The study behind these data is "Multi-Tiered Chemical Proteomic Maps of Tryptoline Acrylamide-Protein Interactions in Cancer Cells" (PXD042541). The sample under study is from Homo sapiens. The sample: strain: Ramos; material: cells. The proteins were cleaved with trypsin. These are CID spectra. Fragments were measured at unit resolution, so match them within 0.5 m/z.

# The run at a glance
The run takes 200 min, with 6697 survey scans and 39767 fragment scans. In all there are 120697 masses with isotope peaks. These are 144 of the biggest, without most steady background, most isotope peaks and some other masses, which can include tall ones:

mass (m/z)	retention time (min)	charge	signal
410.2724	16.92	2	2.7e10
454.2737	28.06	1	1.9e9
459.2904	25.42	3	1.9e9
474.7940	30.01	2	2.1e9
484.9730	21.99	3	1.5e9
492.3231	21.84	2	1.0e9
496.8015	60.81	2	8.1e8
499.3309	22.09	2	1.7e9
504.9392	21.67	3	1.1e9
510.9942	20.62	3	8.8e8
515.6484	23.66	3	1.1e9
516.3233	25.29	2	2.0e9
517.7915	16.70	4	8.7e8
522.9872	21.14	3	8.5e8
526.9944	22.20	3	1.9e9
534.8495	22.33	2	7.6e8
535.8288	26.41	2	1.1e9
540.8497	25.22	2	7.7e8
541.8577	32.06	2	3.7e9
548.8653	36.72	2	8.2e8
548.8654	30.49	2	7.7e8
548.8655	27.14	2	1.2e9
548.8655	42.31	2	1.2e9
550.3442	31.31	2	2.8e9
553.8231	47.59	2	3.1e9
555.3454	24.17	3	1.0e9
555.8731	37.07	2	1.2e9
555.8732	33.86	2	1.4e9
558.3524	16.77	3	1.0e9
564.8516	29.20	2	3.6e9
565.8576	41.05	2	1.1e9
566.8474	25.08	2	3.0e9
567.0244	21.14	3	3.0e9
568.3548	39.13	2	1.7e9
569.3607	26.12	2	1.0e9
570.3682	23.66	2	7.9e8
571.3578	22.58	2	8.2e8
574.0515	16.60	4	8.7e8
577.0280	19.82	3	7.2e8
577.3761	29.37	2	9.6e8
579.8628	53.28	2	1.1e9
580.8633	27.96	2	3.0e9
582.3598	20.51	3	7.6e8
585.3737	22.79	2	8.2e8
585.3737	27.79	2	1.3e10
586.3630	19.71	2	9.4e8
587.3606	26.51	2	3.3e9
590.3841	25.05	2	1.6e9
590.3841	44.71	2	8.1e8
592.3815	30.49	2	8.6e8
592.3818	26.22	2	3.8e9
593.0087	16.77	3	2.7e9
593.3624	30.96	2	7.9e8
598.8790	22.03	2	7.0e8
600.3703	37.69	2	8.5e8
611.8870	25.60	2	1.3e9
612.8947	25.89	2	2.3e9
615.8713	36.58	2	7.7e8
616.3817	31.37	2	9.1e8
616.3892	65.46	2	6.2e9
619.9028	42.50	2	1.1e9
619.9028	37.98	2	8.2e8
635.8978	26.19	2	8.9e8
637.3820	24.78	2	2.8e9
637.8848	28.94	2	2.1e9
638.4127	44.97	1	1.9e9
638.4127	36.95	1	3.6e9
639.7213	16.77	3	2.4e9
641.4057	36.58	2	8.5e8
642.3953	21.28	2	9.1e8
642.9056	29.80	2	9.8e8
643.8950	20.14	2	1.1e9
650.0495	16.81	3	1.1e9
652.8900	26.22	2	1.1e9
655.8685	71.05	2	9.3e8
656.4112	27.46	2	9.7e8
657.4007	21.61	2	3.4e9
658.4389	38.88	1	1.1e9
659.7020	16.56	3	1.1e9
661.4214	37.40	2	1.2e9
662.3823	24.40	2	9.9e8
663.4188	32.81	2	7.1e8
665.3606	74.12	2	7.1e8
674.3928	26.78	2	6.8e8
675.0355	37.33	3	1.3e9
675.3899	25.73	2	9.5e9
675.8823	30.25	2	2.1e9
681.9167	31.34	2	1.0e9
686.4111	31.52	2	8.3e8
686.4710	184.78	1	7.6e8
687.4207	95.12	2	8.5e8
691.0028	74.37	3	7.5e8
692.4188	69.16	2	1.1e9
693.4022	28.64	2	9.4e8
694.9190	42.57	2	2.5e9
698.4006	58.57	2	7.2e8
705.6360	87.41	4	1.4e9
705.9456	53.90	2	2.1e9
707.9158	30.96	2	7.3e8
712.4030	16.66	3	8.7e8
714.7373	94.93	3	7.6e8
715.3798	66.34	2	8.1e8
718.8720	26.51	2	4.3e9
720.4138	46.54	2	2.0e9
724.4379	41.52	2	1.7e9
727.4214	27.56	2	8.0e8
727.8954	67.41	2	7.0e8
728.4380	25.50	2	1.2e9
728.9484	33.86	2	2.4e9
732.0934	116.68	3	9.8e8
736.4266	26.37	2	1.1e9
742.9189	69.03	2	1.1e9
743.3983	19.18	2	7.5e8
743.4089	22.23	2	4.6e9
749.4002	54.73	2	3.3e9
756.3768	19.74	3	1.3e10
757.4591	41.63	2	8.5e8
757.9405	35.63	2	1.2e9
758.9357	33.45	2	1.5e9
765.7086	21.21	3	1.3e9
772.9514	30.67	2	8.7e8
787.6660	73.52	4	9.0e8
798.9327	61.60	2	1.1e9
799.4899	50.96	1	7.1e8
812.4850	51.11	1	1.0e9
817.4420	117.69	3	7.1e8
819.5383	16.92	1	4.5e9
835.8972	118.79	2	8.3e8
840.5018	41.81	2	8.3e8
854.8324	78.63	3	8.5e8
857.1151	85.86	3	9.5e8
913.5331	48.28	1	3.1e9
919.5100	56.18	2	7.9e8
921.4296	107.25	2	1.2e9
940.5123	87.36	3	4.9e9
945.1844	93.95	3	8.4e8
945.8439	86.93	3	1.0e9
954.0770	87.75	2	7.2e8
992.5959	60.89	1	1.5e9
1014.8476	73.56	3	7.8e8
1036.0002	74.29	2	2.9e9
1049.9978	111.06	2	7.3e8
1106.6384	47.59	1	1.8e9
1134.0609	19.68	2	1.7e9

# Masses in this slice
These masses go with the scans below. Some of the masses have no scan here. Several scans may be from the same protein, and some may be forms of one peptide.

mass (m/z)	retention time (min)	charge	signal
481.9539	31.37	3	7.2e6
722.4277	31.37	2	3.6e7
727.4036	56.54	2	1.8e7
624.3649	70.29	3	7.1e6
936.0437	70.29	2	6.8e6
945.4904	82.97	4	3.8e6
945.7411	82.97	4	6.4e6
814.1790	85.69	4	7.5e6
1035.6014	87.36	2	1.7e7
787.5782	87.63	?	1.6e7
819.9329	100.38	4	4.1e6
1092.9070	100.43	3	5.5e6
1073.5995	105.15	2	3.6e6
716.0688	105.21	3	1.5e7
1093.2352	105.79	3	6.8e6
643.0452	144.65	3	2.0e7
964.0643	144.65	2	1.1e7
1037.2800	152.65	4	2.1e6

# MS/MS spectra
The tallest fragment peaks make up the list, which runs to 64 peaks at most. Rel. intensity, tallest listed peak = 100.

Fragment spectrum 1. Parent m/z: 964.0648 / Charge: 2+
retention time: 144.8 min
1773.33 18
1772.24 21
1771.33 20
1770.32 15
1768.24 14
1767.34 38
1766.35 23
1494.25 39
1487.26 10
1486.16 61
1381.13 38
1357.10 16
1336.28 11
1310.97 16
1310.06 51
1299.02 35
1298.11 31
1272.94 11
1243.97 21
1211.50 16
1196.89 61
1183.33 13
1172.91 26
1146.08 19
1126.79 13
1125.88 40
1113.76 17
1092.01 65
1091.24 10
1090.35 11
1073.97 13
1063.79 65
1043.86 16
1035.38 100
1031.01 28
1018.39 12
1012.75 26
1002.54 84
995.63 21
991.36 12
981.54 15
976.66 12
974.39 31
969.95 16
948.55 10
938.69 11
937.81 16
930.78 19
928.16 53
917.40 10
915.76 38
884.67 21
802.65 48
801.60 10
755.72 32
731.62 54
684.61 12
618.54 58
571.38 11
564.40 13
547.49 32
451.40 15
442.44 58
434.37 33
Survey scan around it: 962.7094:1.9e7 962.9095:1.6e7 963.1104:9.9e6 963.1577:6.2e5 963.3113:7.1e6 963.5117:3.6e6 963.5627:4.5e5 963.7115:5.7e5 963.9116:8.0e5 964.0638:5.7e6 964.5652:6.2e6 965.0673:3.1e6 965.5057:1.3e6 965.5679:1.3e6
Best candidate: (+304.21)-ELALALQEALEPAVR
Match confidence: near certain, 99%
Source protein: Exosome complex component MTR3 (EXOSC6, Q5RKV6)
Annotation:
mz,ion
434.37,b(1)
442.44,y(4)
547.49,b(2)
571.38,y(5)
618.54,b(3)
684.61,y(6)
731.62,b(4)
755.72,y(7)
802.65,b(5)
884.67,y(8)
915.76,b(6)
995.63,y(9)-NH3
1012.75,y(9)
1043.86,b(7)
1125.88,y(10)
1126.79,y(10) M+1
1172.91,b(8)
1196.89,y(11)
1243.97,b(9)
1310.06,y(12)
1310.97,y(12) M+1
1357.10,b(10)
1381.13,y(13)
1486.16,b(11)
1487.26,b(11) M+1
1494.25,y(14)

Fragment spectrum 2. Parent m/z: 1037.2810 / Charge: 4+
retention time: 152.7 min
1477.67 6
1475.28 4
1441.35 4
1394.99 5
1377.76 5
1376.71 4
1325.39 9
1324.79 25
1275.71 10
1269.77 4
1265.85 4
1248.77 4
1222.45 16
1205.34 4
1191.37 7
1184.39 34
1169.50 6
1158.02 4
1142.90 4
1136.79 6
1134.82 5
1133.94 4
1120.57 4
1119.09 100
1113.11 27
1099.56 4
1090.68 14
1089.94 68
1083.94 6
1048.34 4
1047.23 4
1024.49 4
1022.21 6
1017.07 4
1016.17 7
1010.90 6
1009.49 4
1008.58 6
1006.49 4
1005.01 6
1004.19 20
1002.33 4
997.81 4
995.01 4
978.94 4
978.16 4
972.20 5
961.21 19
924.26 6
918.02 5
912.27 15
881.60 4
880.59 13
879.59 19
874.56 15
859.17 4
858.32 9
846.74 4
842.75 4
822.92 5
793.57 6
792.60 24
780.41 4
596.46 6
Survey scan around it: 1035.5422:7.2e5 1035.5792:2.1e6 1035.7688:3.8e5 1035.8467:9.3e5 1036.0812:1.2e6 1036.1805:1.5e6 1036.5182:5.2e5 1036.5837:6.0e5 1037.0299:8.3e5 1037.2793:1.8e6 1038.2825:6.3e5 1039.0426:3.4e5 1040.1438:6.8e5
Best candidate: (+304.21)-RFPETVVQHGVGLGEALLEAETIEEQESPVNC(+57.02)FR selected as M+1
Match confidence: very likely, 85%
Runners-up: (+304.21)-RFPETVVQ(+0.98)HGVGLGEALLEAETIEEQESPVNC(+57.02)FR - long shot, 5%
Source protein: Integrator complex subunit 10 (INTS10, Q9NVR2)
Annotation (top candidate):
mz,ion
596.46,y(4)
792.60,y(6)
793.57,y(6) M+1
879.59,y(7)
880.59,y(7) M+1
961.21,b(24)+++
1004.19,b(25)+++
1008.58,y(8)
1009.49,y(8) M+1
1048.34,b(17)++
1089.94,b(27)+++
1133.94,b(7)
1136.79,y(9)
1169.50,b(19)++
1184.39,b(30)+++
1222.45,b(31)+++
1265.85,y(10)
1275.71,b(32)+++
1324.79,b(33)+++
1377.76,y(11)-NH3

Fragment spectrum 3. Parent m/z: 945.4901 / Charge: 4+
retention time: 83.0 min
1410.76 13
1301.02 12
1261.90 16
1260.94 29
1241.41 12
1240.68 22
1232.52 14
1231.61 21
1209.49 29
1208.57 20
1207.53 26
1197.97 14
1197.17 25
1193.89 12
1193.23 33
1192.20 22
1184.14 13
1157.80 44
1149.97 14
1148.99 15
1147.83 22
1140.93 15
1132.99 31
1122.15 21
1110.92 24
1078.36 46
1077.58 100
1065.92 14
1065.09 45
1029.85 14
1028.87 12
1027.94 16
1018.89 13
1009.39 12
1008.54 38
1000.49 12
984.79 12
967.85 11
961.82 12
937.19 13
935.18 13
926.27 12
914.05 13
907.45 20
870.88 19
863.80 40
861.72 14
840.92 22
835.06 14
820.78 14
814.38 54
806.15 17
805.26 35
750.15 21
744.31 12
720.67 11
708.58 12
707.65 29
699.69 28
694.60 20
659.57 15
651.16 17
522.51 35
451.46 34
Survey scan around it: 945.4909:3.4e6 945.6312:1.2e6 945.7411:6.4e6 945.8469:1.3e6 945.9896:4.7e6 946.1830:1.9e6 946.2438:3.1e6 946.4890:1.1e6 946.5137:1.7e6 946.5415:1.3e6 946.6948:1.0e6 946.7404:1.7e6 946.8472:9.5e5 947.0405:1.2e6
Best candidate: (+304.21)-EMEPLGWIHTQPNESPQLSPQDVTTHAK(+304.21)
Match confidence: near certain, 99%
Source protein: Pre-mRNA-processing-splicing factor 8 (PRPF8, Q6P2Q9)
Annotation:
mz,ion
451.46,y(1)
522.51,y(2)
651.16,y(9)++
659.57,y(3)
694.60,b(3) or y(10)++
699.69,b(9)++
750.15,b(10)++
814.38,b(11)++
840.92,y(20)+++
861.72,y(5)
863.80,y(13)++
907.45,y(14)++
961.82,b(6)
1018.89,b(15)-H2O++
1027.94,b(15)++
1147.83,b(7)
1148.99,b(7) M+1
1301.02,y(9)

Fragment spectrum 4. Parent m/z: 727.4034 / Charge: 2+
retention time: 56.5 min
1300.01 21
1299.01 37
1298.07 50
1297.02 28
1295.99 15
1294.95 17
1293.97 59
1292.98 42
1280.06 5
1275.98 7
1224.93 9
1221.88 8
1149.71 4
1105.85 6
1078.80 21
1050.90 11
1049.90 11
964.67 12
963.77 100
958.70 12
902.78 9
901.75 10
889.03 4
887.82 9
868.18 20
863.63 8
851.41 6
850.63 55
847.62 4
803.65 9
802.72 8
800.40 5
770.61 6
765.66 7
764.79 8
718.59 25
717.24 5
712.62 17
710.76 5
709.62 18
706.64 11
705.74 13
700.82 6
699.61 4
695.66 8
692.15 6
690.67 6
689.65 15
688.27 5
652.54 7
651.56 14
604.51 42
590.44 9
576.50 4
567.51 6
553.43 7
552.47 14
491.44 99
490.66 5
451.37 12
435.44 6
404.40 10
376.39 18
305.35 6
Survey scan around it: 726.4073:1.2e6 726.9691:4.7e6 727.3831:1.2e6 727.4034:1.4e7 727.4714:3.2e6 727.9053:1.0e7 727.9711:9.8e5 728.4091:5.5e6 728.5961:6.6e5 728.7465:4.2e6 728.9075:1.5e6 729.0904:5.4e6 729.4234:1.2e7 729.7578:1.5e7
Best candidate: (+304.21)-ADIPSVAFSSR
Match confidence: near certain, 99%
Source protein: DDB1- and CUL4-associated factor 4 (DCAF4, Q8WV16)
Annotation:
mz,ion
376.39,b(1)
491.44,b(2)
567.51,y(5)
576.50,a(3)
604.51,b(3)
718.59,p-H2O++
770.61,b(5)-H2O
850.63,y(8)
958.70,b(7)
963.77,y(9)
964.67,y(9) M+1
1078.80,y(10)
1105.85,b(8)

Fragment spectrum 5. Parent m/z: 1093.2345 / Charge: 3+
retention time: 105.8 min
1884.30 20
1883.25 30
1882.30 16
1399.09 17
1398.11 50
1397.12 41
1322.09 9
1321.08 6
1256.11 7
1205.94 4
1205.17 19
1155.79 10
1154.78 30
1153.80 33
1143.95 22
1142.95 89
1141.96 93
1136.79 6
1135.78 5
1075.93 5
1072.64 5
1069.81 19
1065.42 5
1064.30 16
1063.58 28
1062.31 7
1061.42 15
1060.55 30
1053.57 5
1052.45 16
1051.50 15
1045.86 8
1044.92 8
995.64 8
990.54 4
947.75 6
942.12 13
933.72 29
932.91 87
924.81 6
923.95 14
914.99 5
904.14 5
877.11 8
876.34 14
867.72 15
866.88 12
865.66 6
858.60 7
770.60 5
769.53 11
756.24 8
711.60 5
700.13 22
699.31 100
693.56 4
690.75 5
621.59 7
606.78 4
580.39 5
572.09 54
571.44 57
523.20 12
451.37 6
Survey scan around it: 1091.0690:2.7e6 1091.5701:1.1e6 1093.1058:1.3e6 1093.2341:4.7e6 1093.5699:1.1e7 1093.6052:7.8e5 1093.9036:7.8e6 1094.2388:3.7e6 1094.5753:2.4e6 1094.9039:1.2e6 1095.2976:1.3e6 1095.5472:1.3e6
Best candidate: (+304.21)-WDYPEGTPN(+0.98)GGSTTLPSAPPPASAGLK(+304.21)
Match confidence: toss-up, 45%
Runners-up: none of these - toss-up, 55%
Source protein: Negative regulator of P-body association (NBDY, A0A0U1RRE5), if the peptide is right
Annotation:
mz,ion
451.37,y(1)
523.20,y(8)++
571.44,y(9)++
606.78,b(2)
621.59,y(3)
699.31,y(12)++
769.53,b(3)
770.60,b(3) M+1
866.88,b(4)
876.34,b(14)-H2O++
932.91,b(15)-H2O++
947.75,y(7)
995.64,b(5)
1044.92,y(8)
1135.78,b(7)-H2O
1141.96,y(9)
1153.80,b(7)
1154.78,b(7) M+1
1397.12,y(12)
1882.30,b(15)

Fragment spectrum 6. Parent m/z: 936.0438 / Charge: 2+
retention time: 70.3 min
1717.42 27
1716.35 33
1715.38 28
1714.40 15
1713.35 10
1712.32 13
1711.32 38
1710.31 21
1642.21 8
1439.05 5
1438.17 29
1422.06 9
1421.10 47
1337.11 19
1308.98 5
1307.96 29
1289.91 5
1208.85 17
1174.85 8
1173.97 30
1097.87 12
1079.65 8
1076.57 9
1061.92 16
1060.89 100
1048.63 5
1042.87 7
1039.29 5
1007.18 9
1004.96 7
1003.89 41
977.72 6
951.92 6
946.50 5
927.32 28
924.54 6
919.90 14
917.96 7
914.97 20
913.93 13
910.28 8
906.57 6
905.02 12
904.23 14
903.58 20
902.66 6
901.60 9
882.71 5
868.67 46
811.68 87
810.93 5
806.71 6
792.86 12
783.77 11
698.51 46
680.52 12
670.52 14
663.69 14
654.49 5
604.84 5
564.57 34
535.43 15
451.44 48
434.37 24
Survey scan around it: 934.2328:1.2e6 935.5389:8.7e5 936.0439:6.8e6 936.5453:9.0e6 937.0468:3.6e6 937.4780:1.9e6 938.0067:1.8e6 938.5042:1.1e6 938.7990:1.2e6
Best candidate: (+304.21)-ETYLGPNEVLK(+304.21)
Match confidence: near certain, 99%
Source protein: Protein TASOR (TASOR, Q9UK61)
Annotation:
mz,ion
434.37,b(1)
451.44,y(1)
535.43,b(2)
564.57,y(2)
663.69,y(3)
670.52,a(3)
680.52,b(3)-H2O
698.51,b(3)
783.77,a(4)
792.86,y(4)
811.68,b(4)
868.67,b(5)
927.32,p-H2O++
1003.89,y(6)
1004.96,y(6) M+1
1042.87,y(7)-H2O
1060.89,y(7)
1061.92,y(7) M+1
1079.65,b(7)
1173.97,y(8)
1174.85,y(8) M+1
1208.85,b(8)
1289.91,b(9)-H2O
1307.96,b(9)
1308.98,b(9) M+1
1337.11,y(9)
1421.10,b(10)
1422.06,b(10) M+1
1438.17,y(10)
1439.05,y(10) M+1

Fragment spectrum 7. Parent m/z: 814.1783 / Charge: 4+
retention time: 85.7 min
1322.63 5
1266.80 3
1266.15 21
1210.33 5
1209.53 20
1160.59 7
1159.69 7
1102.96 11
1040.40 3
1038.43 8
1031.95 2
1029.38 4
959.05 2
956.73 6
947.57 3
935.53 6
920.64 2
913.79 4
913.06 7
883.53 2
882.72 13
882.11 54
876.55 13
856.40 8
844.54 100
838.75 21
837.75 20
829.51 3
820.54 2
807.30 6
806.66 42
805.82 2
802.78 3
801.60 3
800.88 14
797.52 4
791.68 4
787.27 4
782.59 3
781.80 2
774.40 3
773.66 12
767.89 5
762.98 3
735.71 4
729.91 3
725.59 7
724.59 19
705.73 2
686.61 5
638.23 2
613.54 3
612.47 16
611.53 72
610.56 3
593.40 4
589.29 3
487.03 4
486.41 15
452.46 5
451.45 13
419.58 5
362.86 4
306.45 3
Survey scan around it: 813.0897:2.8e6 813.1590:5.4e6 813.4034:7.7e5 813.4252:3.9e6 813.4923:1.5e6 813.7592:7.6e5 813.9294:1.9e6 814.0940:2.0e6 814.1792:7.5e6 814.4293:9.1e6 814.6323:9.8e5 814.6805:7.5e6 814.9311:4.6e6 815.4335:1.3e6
Best candidate: (+304.21)-FSK(+304.21)PPEDDDANSYENVLIC(+57.02)K(+304.21)
Match confidence: near certain, 99%
Source protein: Linker for activation of T-cells family member 2 (LAT2, Q9GZY6)
Annotation:
mz,ion
451.45,y(1)
486.41,b(3)++
611.53,y(2)
612.47,y(2) M+1
724.59,y(3)
725.59,y(3) M+1
837.75,y(4)
856.40,b(10)++
913.06,b(11)++
956.73,b(12)++
1102.96,b(14)++
1159.69,b(15)++
1209.53,b(16)++

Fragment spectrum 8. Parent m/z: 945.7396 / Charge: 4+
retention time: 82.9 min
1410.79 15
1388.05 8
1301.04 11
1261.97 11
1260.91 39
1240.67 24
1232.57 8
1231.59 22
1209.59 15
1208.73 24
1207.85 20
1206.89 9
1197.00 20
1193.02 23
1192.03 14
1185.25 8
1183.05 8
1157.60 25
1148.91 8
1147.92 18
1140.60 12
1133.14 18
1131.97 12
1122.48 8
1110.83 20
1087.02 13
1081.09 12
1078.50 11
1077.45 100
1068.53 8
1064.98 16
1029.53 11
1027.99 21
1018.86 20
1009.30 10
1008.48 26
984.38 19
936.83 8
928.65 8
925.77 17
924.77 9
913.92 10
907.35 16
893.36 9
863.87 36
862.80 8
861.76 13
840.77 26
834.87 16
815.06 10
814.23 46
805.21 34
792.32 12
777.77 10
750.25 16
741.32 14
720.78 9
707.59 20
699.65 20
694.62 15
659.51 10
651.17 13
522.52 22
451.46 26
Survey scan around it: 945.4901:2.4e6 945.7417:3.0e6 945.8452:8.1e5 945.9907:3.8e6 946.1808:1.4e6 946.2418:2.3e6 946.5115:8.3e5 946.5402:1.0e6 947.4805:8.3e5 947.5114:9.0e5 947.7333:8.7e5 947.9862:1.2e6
Best candidate: (+304.21)-EMEPLGWIHTQPN(+0.98)ESPQLSPQDVTTHAK(+304.21)
Match confidence: toss-up, 45%
Runners-up: (+304.21)-EMEPLGWIHTQ(+0.98)PNESPQLSPQDVTTHAK(+304.21) - long shot, 30%; (+304.21)-EMEPLGWIHTQPNESPQ(+0.98)LSPQDVTTHAK(+304.21) - long shot, 10%; none of these - long shot, 15%
Source protein: Pre-mRNA-processing-splicing factor 8 (PRPF8, Q6P2Q9)
Annotation (top candidate):
mz,ion
451.46,y(1)
522.52,y(2)
651.17,y(9)++
659.51,y(3)
694.62,b(3) or y(10)++
699.65,b(9)++
750.25,b(10)++
805.21,b(11)-H2O++
814.23,b(11)++
861.76,y(5)
863.87,y(13)++
907.35,y(14)++
1140.60,b(17)++
1147.92,b(7)
1148.91,b(7) M+1
1240.67,b(19)++
1260.91,b(8) or y(20)++
1301.04,y(9)
1388.05,y(10)

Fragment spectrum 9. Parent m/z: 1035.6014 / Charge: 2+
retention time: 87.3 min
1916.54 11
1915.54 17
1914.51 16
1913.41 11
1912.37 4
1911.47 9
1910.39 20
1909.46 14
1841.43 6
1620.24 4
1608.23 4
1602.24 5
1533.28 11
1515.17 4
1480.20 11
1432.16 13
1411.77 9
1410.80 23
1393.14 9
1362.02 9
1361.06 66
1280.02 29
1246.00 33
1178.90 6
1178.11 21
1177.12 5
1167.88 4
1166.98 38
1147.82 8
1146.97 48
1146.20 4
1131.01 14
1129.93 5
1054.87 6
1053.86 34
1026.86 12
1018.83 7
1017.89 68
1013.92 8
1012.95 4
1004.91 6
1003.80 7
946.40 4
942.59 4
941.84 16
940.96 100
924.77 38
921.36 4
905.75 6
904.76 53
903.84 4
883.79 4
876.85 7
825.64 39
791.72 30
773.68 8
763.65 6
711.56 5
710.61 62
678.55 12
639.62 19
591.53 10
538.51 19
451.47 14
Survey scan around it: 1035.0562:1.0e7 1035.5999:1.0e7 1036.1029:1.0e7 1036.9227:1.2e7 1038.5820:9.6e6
Best candidate: (+304.21)-GTQSLLLEVDATSK(+304.21)
Match confidence: near certain, 99%
Source protein: Protein TASOR (TASOR, Q9UK61)
Annotation:
mz,ion
451.47,y(1)
538.51,y(2)
591.53,b(3)
639.62,y(3)
678.55,b(4)
710.61,y(4)
711.56,y(4) M+1
763.65,a(5)
773.68,b(5)-H2O
791.72,b(5)
825.64,y(5)
876.85,a(6)
904.76,b(6)
905.75,b(6) M+1
924.77,y(6)
1017.89,b(7)
1018.83,b(7) M+1
1026.86,p-H2O++
1053.86,y(7)
1054.87,y(7) M+1
1129.93,b(8)-NH3
1146.97,b(8)
1147.82,b(8) M+1
1166.98,y(8)
1167.88,y(8) M+1
1246.00,b(9)
1280.02,y(9)
1361.06,b(10)
1362.02,b(10) M+1
1393.14,y(10)
1432.16,b(11)
1480.20,y(11)
1515.17,b(12)-H2O
1533.28,b(12)
1602.24,b(13)-H2O
1608.23,y(12)
1620.24,b(13)

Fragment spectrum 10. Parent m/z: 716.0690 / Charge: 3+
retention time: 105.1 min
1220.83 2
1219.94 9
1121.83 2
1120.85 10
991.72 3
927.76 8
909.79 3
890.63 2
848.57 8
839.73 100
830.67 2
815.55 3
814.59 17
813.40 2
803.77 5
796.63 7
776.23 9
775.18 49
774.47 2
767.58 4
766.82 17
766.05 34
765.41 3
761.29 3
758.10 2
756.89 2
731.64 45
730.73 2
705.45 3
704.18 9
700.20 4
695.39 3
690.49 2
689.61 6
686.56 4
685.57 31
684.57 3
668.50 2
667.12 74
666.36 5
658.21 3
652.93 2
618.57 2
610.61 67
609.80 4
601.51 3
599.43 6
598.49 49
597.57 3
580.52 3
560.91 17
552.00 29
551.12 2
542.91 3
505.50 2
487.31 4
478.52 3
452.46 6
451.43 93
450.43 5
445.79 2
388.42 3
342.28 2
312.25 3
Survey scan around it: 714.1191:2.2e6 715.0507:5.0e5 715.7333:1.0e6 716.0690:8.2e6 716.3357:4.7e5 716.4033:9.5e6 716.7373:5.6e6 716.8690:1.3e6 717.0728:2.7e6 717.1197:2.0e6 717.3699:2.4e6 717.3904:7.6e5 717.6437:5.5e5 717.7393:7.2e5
Best candidate: (+304.21)-AELANSTEVLESFK(+304.21)
Match confidence: near certain, 99%
Source protein: Integrator complex subunit 10 (INTS10, Q9NVR2)
Annotation:
mz,ion
451.43,y(1)
452.46,y(1) M+1
505.50,b(2)
552.00,b(8)-H2O++
560.91,b(8)++
580.52,y(2)-H2O
598.49,y(2)
599.43,y(2) M+1
610.61,b(9)++
618.57,b(3)
667.12,b(10)++
685.57,y(3)
686.56,y(3) M+1
689.61,b(4)
690.49,b(4) M+1
731.64,b(11)++
766.05,b(12)-H2O++
775.18,b(12)++
796.63,y(4)-H2O
803.77,b(5)
814.59,y(4)
815.55,y(4) M+1
839.73,b(13)-H2O++
848.57,b(13)++
890.63,b(6)
909.79,y(5)-H2O
927.76,y(5)
991.72,b(7)
1120.85,b(8)
1121.83,b(8) M+1
1219.94,b(9)
1220.83,b(9) M+1

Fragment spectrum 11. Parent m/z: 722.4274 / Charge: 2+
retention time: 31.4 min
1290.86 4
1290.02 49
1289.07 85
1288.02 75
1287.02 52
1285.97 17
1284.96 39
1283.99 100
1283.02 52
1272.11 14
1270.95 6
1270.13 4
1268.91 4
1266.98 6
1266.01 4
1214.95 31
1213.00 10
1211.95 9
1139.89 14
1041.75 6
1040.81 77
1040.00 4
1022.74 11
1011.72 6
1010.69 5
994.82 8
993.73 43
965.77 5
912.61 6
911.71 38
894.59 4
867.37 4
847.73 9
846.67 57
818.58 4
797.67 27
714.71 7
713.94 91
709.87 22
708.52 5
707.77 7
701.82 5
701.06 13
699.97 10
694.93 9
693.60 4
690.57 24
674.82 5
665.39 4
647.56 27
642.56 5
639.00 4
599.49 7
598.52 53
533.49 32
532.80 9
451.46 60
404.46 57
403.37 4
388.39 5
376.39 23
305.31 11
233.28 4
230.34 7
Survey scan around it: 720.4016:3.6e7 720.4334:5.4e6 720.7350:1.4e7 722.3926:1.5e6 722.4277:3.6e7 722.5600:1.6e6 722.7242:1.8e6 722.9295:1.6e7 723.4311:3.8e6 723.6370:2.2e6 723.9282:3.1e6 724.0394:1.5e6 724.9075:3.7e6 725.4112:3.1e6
Best candidate: (+304.21)-VENAQFK(+304.21)
Match confidence: very likely, 95%
Source protein: Protein TASOR (TASOR, Q9UK61)
Annotation:
mz,ion
376.39,a(1)
404.46,b(1)
451.46,y(1)
533.49,b(2)
598.52,y(2)
599.49,y(2) M+1
647.56,b(3)
690.57,a(4)
797.67,y(4)
818.58,a(5)
846.67,b(5)
847.73,b(5) M+1
894.59,y(5)-NH3
911.71,y(5)
912.61,y(5) M+1
965.77,a(6)
993.73,b(6)
994.82,b(6) M+1
1022.74,y(6)-H2O
1040.81,y(6)
1041.75,y(6) M+1

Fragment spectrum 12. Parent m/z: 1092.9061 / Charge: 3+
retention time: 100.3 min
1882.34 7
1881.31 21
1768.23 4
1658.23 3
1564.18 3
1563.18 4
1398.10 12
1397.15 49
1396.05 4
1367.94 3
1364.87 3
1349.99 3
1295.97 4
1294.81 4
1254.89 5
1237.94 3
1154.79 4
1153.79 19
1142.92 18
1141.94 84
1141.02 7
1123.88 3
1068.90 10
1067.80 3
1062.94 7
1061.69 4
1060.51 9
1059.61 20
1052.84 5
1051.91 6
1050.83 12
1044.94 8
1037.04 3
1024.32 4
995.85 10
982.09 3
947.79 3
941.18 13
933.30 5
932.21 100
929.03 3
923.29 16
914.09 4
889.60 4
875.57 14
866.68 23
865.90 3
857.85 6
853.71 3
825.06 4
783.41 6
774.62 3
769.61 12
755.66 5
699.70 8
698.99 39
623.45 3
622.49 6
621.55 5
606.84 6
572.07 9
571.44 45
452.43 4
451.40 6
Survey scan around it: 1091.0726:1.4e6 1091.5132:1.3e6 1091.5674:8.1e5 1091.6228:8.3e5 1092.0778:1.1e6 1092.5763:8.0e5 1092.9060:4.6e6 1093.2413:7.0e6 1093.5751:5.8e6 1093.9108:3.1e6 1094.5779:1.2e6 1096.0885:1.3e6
Best candidate: (+304.21)-WDYPEGTPNGGSTTLPSAPPPASAGLK(+304.21)
Match confidence: near certain, 99%
Source protein: Negative regulator of P-body association (NBDY, A0A0U1RRE5)
Annotation:
mz,ion
571.44,y(9)++
621.55,y(3)
698.99,y(12)++
755.66,y(13)++
769.61,b(3)
866.68,b(4)
875.57,b(14)-H2O++
932.21,b(15)-H2O++
941.18,b(15)++
947.79,y(7)
995.85,b(5)
1024.32,b(17)-H2O++
1044.94,y(8)
1059.61,b(18)-H2O++
1062.94,y(20)++
1068.90,b(18)++
1123.88,y(9)-H2O
1141.94,y(9)
1142.92,y(9) M+1
1153.79,b(7)
1154.79,b(7) M+1
1254.89,y(24)++
1364.87,b(9)
1397.15,y(12)
1398.10,y(12) M+1
1881.31,b(15)
1882.34,b(15) M+1

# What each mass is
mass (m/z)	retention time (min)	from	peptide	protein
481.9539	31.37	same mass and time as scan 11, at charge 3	(+304.21)-VENAQFK(+304.21)	TASOR
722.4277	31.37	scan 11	(+304.21)-VENAQFK(+304.21)	TASOR
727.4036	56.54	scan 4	(+304.21)-ADIPSVAFSSR	DCAF4
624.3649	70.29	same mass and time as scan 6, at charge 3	(+304.21)-ETYLGPNEVLK(+304.21)	TASOR
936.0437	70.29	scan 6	(+304.21)-ETYLGPNEVLK(+304.21)	TASOR
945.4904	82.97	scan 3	(+304.21)-EMEPLGWIHTQPNESPQLSPQDVTTHAK(+304.21)	PRPF8
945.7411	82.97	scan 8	(+304.21)-EMEPLGWIHTQPN(+0.98)ESPQLSPQDVTTHAK(+304.21) (site uncertain)	PRPF8
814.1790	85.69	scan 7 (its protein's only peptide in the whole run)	(+304.21)-FSK(+304.21)PPEDDDANSYENVLIC(+57.02)K(+304.21)	LAT2 (rests on one peptide)
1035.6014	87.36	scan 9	(+304.21)-GTQSLLLEVDATSK(+304.21)	TASOR
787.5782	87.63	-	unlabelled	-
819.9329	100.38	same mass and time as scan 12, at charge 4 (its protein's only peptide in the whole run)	(+304.21)-WDYPEGTPNGGSTTLPSAPPPASAGLK(+304.21)	NBDY (rests on one peptide)
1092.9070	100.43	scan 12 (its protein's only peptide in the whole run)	(+304.21)-WDYPEGTPNGGSTTLPSAPPPASAGLK(+304.21)	NBDY (rests on one peptide)
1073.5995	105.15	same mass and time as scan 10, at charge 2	(+304.21)-AELANSTEVLESFK(+304.21)	INTS10
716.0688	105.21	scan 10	(+304.21)-AELANSTEVLESFK(+304.21)	INTS10
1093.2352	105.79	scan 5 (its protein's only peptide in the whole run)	(+304.21)-WDYPEGTPN(+0.98)GGSTTLPSAPPPASAGLK(+304.21) (only a guess)	NBDY, if the peptide is right (rests on one peptide)
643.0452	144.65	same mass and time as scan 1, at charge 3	(+304.21)-ELALALQEALEPAVR	EXOSC6
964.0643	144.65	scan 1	(+304.21)-ELALALQEALEPAVR	EXOSC6
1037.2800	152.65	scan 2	(+304.21)-RFPETVVQHGVGLGEALLEAETIEEQESPVNC(+57.02)FR selected as M+1	INTS10

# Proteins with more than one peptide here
- Scans 2 and 10: 2 peptides of Integrator complex subunit 10 (INTS10, Q9NVR2). These scans cover residues 138-171 and 401-414 of its 710 residues.
- Scans 6, 9 and 11: 3 peptides of Protein TASOR (TASOR, Q9UK61). These scans cover residues 414-424 and 833-853 of its 1670 residues.